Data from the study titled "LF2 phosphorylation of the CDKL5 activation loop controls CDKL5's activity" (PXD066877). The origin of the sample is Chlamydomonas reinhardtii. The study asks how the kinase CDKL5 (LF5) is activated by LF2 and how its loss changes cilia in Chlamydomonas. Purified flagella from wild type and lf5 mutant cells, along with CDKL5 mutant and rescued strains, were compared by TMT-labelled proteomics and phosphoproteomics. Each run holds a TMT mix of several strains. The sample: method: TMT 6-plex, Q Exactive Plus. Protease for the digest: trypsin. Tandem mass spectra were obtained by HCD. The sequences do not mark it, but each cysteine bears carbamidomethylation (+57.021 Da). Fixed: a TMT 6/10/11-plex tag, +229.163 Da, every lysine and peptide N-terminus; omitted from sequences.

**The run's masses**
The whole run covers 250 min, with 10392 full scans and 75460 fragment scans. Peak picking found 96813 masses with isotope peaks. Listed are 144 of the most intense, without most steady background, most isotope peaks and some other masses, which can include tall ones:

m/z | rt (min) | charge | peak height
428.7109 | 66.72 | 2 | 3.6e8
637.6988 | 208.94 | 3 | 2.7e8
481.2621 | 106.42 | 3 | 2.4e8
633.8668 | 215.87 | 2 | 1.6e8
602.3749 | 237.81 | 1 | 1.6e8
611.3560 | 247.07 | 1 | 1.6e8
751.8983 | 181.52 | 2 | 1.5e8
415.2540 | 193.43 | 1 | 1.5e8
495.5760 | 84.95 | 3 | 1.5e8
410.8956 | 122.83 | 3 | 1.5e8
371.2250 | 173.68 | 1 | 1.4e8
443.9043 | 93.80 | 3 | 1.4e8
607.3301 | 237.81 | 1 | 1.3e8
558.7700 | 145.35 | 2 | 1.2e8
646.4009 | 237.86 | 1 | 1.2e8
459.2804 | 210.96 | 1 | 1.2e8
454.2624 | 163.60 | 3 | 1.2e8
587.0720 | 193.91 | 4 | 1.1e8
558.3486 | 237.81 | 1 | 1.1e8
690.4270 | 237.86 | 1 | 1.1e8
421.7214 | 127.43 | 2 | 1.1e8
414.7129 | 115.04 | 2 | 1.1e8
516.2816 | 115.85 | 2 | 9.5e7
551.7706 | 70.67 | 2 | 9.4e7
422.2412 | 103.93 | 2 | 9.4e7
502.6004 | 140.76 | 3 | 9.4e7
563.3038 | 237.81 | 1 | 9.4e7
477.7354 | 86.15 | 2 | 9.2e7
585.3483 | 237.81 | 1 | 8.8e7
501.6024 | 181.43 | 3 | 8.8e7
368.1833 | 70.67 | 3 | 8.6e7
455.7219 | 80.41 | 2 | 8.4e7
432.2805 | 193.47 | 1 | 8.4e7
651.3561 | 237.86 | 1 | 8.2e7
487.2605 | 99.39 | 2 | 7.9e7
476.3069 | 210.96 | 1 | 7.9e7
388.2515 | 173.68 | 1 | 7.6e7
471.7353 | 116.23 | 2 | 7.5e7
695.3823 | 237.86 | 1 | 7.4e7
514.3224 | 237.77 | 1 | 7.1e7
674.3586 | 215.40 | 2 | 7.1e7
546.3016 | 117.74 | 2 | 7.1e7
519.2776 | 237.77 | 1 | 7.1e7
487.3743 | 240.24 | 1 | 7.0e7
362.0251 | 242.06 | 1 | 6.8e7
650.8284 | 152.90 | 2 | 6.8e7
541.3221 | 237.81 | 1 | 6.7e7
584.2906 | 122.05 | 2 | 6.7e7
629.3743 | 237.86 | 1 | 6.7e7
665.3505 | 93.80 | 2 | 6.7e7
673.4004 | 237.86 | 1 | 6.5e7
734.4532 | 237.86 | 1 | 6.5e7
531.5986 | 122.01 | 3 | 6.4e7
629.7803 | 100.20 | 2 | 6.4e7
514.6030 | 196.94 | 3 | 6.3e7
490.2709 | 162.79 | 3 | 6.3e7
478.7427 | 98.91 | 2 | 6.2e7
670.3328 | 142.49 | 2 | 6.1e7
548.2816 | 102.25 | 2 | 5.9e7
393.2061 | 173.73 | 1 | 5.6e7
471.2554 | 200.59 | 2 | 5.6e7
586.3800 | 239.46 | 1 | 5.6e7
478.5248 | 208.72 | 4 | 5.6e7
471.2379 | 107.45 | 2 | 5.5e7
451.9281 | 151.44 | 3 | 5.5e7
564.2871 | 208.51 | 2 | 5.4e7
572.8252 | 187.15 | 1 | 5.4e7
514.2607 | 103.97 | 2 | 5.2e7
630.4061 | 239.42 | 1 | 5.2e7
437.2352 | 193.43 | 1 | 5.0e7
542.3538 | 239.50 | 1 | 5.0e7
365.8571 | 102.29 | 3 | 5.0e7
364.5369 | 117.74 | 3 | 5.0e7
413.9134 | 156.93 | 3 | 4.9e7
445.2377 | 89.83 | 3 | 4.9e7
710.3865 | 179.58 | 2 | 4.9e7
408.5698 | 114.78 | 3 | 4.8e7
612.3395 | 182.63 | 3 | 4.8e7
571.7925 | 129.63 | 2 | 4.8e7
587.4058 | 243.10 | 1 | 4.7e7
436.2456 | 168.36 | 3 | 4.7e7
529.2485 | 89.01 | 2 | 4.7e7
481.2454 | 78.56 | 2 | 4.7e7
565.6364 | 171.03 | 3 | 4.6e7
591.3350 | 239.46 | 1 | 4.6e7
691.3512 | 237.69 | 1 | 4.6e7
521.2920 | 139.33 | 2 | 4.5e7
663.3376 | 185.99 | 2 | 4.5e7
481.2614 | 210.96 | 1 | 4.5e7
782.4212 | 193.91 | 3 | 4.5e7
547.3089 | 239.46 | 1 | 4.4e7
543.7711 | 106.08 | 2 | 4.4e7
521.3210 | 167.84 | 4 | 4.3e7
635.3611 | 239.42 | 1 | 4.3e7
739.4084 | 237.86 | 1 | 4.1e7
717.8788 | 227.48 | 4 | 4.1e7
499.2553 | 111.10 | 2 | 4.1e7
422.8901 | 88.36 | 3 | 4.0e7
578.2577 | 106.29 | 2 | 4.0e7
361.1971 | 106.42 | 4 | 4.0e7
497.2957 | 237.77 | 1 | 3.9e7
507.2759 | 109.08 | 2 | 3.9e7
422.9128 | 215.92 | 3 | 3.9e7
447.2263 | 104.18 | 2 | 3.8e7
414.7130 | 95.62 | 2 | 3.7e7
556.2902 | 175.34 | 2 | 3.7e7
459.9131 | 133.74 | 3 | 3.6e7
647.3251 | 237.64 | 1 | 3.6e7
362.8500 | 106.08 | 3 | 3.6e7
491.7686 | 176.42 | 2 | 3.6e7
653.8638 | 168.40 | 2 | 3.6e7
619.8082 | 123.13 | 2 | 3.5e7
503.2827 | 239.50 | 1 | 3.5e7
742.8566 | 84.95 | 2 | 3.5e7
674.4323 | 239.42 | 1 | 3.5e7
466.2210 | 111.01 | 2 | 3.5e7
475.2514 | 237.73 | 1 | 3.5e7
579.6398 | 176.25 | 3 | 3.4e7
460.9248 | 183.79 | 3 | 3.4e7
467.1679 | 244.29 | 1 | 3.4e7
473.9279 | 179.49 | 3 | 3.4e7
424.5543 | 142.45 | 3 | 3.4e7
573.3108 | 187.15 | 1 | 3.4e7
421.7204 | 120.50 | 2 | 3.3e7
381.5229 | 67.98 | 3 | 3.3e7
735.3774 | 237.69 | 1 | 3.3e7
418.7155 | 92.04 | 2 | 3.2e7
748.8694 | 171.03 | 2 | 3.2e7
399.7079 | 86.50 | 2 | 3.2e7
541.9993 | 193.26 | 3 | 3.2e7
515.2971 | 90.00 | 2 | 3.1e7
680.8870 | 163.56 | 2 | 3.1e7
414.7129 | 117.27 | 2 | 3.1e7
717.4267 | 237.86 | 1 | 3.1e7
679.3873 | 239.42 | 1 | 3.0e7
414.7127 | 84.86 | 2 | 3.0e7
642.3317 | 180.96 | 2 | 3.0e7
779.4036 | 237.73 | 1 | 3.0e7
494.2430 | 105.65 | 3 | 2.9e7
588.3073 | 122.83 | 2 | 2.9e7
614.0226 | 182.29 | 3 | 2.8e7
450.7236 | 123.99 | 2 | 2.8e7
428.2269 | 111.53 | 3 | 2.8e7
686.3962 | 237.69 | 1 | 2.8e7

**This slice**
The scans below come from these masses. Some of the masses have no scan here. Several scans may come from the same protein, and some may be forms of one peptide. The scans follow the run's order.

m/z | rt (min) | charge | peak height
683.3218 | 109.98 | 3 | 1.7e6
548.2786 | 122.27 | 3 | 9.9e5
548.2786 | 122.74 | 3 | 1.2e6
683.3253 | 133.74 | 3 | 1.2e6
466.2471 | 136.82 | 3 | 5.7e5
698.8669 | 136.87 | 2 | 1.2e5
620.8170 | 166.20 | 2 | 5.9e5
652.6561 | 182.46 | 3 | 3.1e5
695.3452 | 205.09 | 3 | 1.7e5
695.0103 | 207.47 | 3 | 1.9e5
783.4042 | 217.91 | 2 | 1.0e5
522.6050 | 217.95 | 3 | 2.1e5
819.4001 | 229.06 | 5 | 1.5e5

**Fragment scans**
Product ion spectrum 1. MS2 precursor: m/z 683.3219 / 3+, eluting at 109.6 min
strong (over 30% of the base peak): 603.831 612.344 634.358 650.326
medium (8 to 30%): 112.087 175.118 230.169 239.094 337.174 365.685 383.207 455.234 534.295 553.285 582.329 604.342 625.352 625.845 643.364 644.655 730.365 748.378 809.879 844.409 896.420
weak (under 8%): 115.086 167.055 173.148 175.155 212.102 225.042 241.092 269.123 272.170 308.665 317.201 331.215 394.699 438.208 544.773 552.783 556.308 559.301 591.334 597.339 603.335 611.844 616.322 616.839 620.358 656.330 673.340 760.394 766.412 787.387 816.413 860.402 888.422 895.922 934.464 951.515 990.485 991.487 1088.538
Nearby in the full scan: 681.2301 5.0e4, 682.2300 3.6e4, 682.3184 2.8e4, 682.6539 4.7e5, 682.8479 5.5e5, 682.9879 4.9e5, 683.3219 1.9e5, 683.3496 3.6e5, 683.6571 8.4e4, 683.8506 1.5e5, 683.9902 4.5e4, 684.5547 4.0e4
Candidates:
1) M(ox)GSENGSGGGAAPGGGNNRR, 90%
From: Uncharacterized protein (CHLRE_12g512450v5, A0A2K3D2G8)
Annotated peaks:
cleaved tag 230.169
y1 175.118
y6(2+) 337.174
imm(R-NH3) 112.087
y7(2+) 365.685
y7 730.365
y5 616.322
y6 673.340
y2 331.215
y5(2+) 308.665
y4 559.301

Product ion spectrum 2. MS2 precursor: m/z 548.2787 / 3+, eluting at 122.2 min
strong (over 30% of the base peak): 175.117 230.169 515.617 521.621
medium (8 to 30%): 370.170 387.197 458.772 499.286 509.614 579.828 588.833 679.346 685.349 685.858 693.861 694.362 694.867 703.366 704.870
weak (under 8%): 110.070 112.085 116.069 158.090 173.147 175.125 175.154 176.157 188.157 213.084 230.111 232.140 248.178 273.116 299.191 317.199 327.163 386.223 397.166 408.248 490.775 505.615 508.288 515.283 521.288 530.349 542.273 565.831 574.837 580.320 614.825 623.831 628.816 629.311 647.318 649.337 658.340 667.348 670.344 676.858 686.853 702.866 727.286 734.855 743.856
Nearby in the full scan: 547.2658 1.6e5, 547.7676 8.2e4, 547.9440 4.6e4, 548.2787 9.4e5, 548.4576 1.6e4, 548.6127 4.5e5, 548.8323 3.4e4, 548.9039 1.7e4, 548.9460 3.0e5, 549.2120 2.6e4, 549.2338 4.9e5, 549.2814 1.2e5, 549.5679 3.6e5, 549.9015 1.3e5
Candidates:
1) S(ph)SGGETAKPDR, 50%
2) SS(ph)GGETAKPDR, 45%
The fragments leave the site open.
From: Uncharacterized protein (CHLRE_12g495000v5, A0A2K3D1Z4)
Annotated peaks (top candidate):
parent-H3PO4(3+) 515.617
y1 175.117
cleaved tag 230.169
y6(2+) 458.772
b8-H3PO4(2+) 579.828
y3-NH3 370.170
y3 387.197
y10(2+) 623.831
y9(2+) 580.320
parent-H2O(3+) 542.273
b5-H3PO4 629.311
b8(2+) 628.816
b10(2+) 734.855
imm(R-NH3) 112.085
b2-H3PO4 386.223
y10-H2O(2+) 614.825
internal TAK 530.349
b1 397.166
y5(2+) 408.248
y1-NH3 158.090
y2-NH3 273.116
b5 727.286

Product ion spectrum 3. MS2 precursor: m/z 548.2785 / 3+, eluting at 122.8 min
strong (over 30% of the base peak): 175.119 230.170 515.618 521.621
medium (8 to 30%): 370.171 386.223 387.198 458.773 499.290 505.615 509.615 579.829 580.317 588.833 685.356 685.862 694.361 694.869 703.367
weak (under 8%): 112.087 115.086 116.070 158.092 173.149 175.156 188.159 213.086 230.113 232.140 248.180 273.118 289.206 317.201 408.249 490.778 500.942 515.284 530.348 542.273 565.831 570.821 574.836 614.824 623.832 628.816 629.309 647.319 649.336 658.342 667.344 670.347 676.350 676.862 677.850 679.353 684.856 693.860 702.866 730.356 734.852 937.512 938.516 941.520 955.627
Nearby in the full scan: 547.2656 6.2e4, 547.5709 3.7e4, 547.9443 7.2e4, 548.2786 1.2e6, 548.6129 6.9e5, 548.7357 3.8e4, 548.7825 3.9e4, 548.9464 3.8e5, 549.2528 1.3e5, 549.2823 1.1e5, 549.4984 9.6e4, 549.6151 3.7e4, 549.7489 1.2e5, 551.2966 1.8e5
Candidates:
1) SS(ph)GGETAKPDR, 90%
2) SSGGET(ph)AKPDR, 5%
The fragments leave the site open.
From: Uncharacterized protein (CHLRE_12g495000v5, A0A2K3D1Z4)
Annotated peaks (top candidate):
parent-H3PO4(3+) 515.618
y1 175.119
cleaved tag 230.170
b10-H3PO4(2+) 685.862
y6(2+) 458.773
y9(2+) 580.317
b8-H3PO4(2+) 579.829
y3-NH3 370.171
y3 387.198
b2-H3PO4 386.223
b1 317.201
imm(R-NH3) 112.087
parent-H2O(3+) 542.273
y10-H3PO4(2+) 614.824
b5-H3PO4 629.309
b8(2+) 628.816
y1-NH3 158.092
internal PD 213.086
y2-NH3 273.118
internal TAK 530.348
a1 289.206
y5(2+) 408.249
b10(2+) 734.852
b6-H3PO4 730.356

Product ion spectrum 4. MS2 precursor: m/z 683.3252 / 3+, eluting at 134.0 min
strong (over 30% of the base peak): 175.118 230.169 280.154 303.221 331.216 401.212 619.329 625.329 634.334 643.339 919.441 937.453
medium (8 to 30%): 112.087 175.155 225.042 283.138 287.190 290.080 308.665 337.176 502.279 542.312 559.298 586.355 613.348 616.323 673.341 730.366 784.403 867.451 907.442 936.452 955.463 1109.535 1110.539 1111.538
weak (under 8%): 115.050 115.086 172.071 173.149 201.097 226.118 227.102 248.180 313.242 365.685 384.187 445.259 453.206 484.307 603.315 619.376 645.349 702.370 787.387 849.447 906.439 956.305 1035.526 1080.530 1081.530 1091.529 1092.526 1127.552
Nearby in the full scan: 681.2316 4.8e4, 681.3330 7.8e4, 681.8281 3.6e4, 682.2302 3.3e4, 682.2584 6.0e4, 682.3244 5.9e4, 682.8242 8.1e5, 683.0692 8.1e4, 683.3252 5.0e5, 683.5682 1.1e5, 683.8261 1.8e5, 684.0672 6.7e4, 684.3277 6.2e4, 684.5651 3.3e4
The same precursor as scan 1, but 24 min later. Shared peaks include that scan's y2, y4, y5, y5(2+), y6, y6(2+), y7 and y7(2+).
Candidates:
1) M(ox)GSENGSGGGAAPGGGNNRR, 90%
From: Uncharacterized protein (CHLRE_12g512450v5, A0A2K3D2G8)
Annotated peaks:
cleaved tag 230.169
y2 331.216
y1 175.118
y4(2+) 280.154
y5(2+) 308.665
y5 616.323
y4 559.298
y6(2+) 337.176
y6 673.341
internal APGG 283.138
y7 730.366
imm(R-NH3) 112.087
internal GGG 172.071
internal APG 226.118
y3 445.259
y7(2+) 365.685

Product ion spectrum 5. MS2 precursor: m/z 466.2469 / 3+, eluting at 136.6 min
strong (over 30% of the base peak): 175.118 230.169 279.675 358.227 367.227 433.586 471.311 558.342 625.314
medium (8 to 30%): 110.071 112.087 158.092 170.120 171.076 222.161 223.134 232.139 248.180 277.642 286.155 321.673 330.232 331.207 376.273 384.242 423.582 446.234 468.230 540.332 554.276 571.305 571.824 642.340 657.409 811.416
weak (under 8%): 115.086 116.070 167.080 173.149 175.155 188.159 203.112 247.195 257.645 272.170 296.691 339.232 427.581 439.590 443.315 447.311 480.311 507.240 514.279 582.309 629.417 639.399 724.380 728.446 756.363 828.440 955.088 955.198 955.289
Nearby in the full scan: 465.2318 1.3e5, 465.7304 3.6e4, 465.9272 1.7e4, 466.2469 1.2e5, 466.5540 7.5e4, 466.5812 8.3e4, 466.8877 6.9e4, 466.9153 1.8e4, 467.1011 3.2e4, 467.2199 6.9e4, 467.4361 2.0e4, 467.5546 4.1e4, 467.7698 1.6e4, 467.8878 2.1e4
Candidates:
1) QISVAGS(ph)GGRR, 99%
From: Uncharacterized protein (CHLRE_05g236700v5, A0A2K3DSU5)
Annotated peaks:
b3 558.342
b1 358.227
cleaved tag 230.169
parent-H3PO4(3+) 433.586
y1 175.118
b2 471.311
imm(R-NH3) 112.087
b3-H2O 540.332
y7-H3PO4 642.340
y6-H3PO4 571.305
b4 657.409
y6-H3PO4(2+) 286.155
a1 330.232
y1-NH3 158.092
y7-H3PO4(2+) 321.673
y4(2+) 223.134
a2 443.315
b5 728.446
b4-H2O 639.399
y5-H3PO4(2+) 257.645
a4 629.417
y5-H3PO4 514.279
y9-H3PO4 828.440

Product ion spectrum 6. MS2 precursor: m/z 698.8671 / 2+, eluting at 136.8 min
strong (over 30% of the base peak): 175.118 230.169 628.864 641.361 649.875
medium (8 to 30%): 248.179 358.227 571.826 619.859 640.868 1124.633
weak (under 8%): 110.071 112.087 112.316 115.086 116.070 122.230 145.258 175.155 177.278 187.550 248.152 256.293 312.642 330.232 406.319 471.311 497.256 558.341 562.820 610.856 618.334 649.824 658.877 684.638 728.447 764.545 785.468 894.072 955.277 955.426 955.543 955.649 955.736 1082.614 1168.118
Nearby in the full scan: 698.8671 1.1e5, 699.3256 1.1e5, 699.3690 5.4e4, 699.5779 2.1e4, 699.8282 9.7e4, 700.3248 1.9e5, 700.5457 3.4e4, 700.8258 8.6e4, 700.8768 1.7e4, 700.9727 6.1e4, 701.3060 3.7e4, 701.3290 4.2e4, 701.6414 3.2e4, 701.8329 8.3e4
Same neutral mass as scan 5, at another charge and at about the same time. Recurring here: that scan's b1, b2, b3, b5 and y1.
Candidates:
1) QISVAGS(ph)GGRR, 99%
From: Uncharacterized protein (CHLRE_05g236700v5, A0A2K3DSU5)
Annotated peaks:
parent-H3PO4(2+) 649.875
y1 175.118
cleaved tag 230.169
b1 358.227
b10-H3PO4 1124.633
b3 558.341
b10-H3PO4(2+) 562.820
a1 330.232
b2 471.311
b5 728.447
b6 785.468
imm(R-NH3) 112.087

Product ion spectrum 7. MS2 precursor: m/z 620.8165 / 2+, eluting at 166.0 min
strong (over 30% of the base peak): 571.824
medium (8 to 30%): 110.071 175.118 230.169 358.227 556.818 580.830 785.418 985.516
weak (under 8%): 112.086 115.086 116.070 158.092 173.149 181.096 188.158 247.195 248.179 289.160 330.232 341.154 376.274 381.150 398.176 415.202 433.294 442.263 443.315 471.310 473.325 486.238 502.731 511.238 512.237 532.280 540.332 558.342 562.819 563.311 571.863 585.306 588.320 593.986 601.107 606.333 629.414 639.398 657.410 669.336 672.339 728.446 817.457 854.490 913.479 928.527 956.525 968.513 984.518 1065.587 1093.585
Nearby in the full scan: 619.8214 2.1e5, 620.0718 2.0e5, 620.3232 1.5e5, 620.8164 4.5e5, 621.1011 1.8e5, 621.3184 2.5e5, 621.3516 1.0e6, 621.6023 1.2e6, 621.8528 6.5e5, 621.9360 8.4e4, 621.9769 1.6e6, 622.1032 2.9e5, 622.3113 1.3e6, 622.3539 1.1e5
Relative to scan 5, the neutral mass is about 156.10 Da lighter. Shared peaks include that scan's b1, b2, b3, b4, b5 and y1.
Candidates:
1) QISVAGS(ph)GGR, 99%
From: Uncharacterized protein (CHLRE_05g236700v5, A0A2K3DSU5)
Annotated peaks:
parent-H3PO4(2+) 571.824
cleaved tag 230.169
b1 358.227
y1 175.118
y9-H3PO4 785.418
b4 657.410
y8-H3PO4 672.339
b3 558.342
b5 728.446
a1 330.232
b2 471.310
y1-NH3 158.092
y3 289.160
b4-H2O 639.398
y6-H3PO4 486.238
imm(R-NH3) 112.086
a2 443.315
b3-H2O 540.332
a4 629.414
y5-H3PO4 415.202
b7-H3PO4 854.490
y7-H3PO4 585.306

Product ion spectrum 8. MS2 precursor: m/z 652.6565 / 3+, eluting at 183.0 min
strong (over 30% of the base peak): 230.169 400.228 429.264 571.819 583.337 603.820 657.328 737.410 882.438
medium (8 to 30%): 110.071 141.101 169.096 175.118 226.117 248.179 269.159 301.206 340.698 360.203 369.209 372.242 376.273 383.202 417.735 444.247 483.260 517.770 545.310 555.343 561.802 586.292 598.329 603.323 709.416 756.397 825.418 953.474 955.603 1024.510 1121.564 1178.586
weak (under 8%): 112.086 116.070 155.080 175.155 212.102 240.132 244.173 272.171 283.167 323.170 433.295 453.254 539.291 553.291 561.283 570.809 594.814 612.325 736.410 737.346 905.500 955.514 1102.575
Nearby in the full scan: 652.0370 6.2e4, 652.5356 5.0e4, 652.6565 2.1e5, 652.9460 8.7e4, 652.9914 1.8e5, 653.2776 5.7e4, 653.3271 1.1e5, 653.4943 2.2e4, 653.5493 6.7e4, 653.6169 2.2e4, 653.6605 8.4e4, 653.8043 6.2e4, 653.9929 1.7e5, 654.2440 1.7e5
Candidates:
1) AAGPGPGPAAGS(ph)VAGEPQR, 99%
From: Uncharacterized protein (CHLRE_13g563006v5, A0A2K3CZ20)
Annotated peaks:
b7 737.410
b5 583.337
y9-H3PO4 882.438
cleaved tag 230.169
y3 400.228
y6 657.328
b3 429.264
y3-NH3 383.202
y10-H3PO4 953.474
y1 175.118
y12-H3PO4 1121.564
y5 586.292
internal PA-CO 141.101
internal PQ 226.117
internal PA 169.096
b1 301.206
b2 372.242
a5 555.343
y11-H3PO4 1024.510
a7 709.416
y13-H3PO4 1178.586
y8-H3PO4 825.418
y7 756.397
internal PAA 240.132
b12-H3PO4 1102.575
internal PGPA 323.170
imm(R-NH3) 112.086
b9 905.500
internal GP 155.080
internal GPG 212.102
y12-H3PO4(2+) 561.283

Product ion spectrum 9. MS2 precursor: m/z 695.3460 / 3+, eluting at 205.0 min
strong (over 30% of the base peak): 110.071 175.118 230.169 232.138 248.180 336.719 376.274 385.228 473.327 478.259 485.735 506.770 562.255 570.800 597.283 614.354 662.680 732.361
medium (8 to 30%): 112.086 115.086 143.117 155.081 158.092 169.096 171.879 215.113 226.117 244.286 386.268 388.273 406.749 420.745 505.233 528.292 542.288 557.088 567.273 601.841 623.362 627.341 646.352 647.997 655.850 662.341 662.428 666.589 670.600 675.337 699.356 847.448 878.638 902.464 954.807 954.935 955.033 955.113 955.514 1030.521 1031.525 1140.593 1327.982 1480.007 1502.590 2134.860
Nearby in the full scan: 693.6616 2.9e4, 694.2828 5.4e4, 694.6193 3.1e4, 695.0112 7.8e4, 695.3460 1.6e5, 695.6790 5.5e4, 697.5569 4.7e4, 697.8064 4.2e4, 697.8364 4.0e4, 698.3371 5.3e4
Candidates:
1) RVSGAS(ph)ADGAGLGLGGSEGR with an M+1 precursor, 90%
2) RVS(ph)GASADGAGLGLGGSEGR with an M+1 precursor, 10%
The fragments leave the site open.
From: Uncharacterized protein (CHLRE_13g563006v5, A0A2K3CZ20)
Annotated peaks (top candidate):
b8-H3PO4(2+) 478.259
cleaved tag 230.169
y8 732.361
y1 175.118
y6 562.255
b11-H3PO4(2+) 570.800
b9-H3PO4(2+) 506.770
parent-H3PO4(3+)+i 662.680
y2 232.138
b6-H3PO4(2+) 385.228
y7 675.337
y10 902.464
b10-H3PO4(2+) 542.288
y12+i 1031.525
imm(R-NH3) 112.086
b7-H3PO4(2+) 420.745
y1-NH3 158.092
b13-H3PO4(2+) 655.850
b11-H3PO4 1140.593
y12 1030.521
b8-H3PO4 955.514
y5 505.233
parent-H3PO4(3+) 662.341
b1 386.268
b12-H3PO4(2+) 627.341
y2-NH3 215.113

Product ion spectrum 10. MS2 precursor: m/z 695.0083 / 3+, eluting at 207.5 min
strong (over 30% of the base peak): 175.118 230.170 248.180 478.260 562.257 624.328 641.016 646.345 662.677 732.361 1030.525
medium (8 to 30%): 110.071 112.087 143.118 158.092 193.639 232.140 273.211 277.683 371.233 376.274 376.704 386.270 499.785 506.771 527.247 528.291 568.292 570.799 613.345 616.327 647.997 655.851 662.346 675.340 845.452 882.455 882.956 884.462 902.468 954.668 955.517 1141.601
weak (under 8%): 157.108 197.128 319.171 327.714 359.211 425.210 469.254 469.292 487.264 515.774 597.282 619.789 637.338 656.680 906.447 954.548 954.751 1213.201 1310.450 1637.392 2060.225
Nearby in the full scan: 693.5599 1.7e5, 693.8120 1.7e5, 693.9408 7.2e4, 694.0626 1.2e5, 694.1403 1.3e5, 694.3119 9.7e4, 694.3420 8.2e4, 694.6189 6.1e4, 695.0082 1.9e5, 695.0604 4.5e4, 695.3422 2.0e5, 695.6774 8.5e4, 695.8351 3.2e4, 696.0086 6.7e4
Candidates:
1) RVS(ph)GASADGAGLGLGGSEGR, 85%
2) RVSGAS(ph)ADGAGLGLGGSEGR, 10%
The fragments leave the site open.
From: Uncharacterized protein (CHLRE_13g563006v5, A0A2K3CZ20)
Annotated peaks (top candidate):
cleaved tag 230.170
y8 732.361
y6 562.257
b8-H3PO4(2+) 478.260
y1 175.118
y12 1030.525
b9-H3PO4(2+) 506.771
b11-H3PO4(2+) 570.799
y10 902.468
y1-NH3 158.092
y2 232.140
b13-H3PO4(2+) 655.851
imm(R-NH3) 112.087
y7 675.340
b3-H3PO4(2+) 277.683
b1(2+) 193.639
y9 845.452
y10-H2O 884.462
b8-H3PO4 955.517
b8(2+) 527.247
parent-H3PO4(3+) 662.346
b1 386.270
y1-H2O 157.108
b6-H2O(2+) 425.210
b11(2+) 619.789

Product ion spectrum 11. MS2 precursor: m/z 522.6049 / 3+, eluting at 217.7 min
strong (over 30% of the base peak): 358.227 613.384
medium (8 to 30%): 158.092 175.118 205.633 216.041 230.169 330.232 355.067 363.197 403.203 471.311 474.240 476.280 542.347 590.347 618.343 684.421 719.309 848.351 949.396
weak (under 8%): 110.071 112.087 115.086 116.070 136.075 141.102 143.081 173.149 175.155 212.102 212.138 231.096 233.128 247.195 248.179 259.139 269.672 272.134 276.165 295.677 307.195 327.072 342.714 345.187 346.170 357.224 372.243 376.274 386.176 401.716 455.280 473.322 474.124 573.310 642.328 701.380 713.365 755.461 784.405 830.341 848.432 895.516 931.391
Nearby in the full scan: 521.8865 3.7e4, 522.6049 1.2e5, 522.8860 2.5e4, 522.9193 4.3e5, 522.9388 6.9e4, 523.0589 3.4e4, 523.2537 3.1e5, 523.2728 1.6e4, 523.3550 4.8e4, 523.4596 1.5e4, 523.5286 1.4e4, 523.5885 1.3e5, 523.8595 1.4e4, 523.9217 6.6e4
Candidates:
1) AAVAAAAAS(ph)VAGGGGR, 99%
From: Uncharacterized protein (CHLRE_13g563006v5, A0A2K3CZ20)
Annotated peaks:
b5 613.384
cleaved tag 230.169
b4 542.347
y6 474.240
y1 175.118
b6 684.421
b3 471.311
y5 403.203
y1-NH3 158.092
y9-H3PO4 713.365
imm(R-NH3) 112.087
b2 372.243
y8-H3PO4 642.328
y7 573.310
y10-H3PO4 784.405
b9-H3PO4 895.516
y3-NH3 272.134
y5-NH3 386.176
b7 755.461

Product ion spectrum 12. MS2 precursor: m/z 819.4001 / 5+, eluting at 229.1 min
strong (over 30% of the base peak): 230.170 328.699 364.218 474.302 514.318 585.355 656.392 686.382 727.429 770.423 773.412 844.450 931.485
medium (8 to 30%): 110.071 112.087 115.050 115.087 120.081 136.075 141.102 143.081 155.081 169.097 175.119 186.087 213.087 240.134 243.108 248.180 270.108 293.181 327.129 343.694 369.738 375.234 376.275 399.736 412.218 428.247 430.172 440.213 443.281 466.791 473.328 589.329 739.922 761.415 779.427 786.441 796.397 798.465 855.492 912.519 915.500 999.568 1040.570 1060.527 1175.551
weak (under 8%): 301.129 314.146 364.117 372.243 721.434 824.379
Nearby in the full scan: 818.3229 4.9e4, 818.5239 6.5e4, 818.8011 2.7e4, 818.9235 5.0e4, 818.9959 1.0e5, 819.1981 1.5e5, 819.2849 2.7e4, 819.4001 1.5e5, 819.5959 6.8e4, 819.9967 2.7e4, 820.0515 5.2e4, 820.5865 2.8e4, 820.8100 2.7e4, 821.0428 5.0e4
Candidates:
1) AAAAAAAGEAGAGGS(ph)GGAKGAAGGGGGLRVS(ph)ALVEWALT(ph)R, 25%
From: Glycosyl transferase CAP10 domain-containing protein (CHLRE_03g203793v5, A0A2K3DZN4), if the peptide is right
Annotated peaks:
b5 585.355
b6 656.392
b7 727.429
b4 514.318
cleaved tag 230.170
y1 175.119
b3 443.281
internal GAG 186.087
internal GAGG 243.108
imm(R-NH3) 112.087
b2 372.243

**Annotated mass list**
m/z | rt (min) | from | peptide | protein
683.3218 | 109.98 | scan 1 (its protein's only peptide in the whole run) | M(ox)GSENGSGGGAAPGGGNNRR | Uncharacterized protein (A0A2K3D2G8) (rests on one peptide)
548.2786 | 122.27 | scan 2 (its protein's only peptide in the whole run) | S(ph)SGGETAKPDR (site uncertain) | Uncharacterized protein (A0A2K3D1Z4) (rests on one peptide)
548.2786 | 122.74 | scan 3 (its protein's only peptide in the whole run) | SS(ph)GGETAKPDR (site uncertain) | Uncharacterized protein (A0A2K3D1Z4) (rests on one peptide)
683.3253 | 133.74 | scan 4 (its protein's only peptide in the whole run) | M(ox)GSENGSGGGAAPGGGNNRR | Uncharacterized protein (A0A2K3D2G8) (rests on one peptide)
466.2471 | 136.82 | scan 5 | QISVAGS(ph)GGRR | Uncharacterized protein (A0A2K3DSU5)
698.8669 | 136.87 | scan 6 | QISVAGS(ph)GGRR | Uncharacterized protein (A0A2K3DSU5)
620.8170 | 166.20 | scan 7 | QISVAGS(ph)GGR | Uncharacterized protein (A0A2K3DSU5)
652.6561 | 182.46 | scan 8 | AAGPGPGPAAGS(ph)VAGEPQR | Uncharacterized protein (A0A2K3CZ20)
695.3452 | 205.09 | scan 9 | RVSGAS(ph)ADGAGLGLGGSEGR with an M+1 precursor (site uncertain) | Uncharacterized protein (A0A2K3CZ20)
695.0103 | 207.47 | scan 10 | RVS(ph)GASADGAGLGLGGSEGR (site uncertain) | Uncharacterized protein (A0A2K3CZ20)
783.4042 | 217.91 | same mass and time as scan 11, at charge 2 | AAVAAAAAS(ph)VAGGGGR | Uncharacterized protein (A0A2K3CZ20)
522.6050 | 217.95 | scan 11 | AAVAAAAAS(ph)VAGGGGR | Uncharacterized protein (A0A2K3CZ20)
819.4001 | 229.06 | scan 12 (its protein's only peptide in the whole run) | AAAAAAAGEAGAGGS(ph)GGAKGAAGGGGGLRVS(ph)ALVEWALT(ph)R (only a guess) | Glycosyl transferase CAP10 domain-containing protein (A0A2K3DZN4), if the peptide is right (rests on one peptide)

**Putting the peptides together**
- Scans 5, 6 and 7: 2 peptides of Uncharacterized protein (CHLRE_05g236700v5, A0A2K3DSU5). These scans cover residues 1546-1556 of its 1644 residues.
- Scans 8, 9, 10 and 11: 3 peptides of Uncharacterized protein (CHLRE_13g563006v5, A0A2K3CZ20). These scans cover residues 101-120, 312-330 and 637-652 of its 710 residues.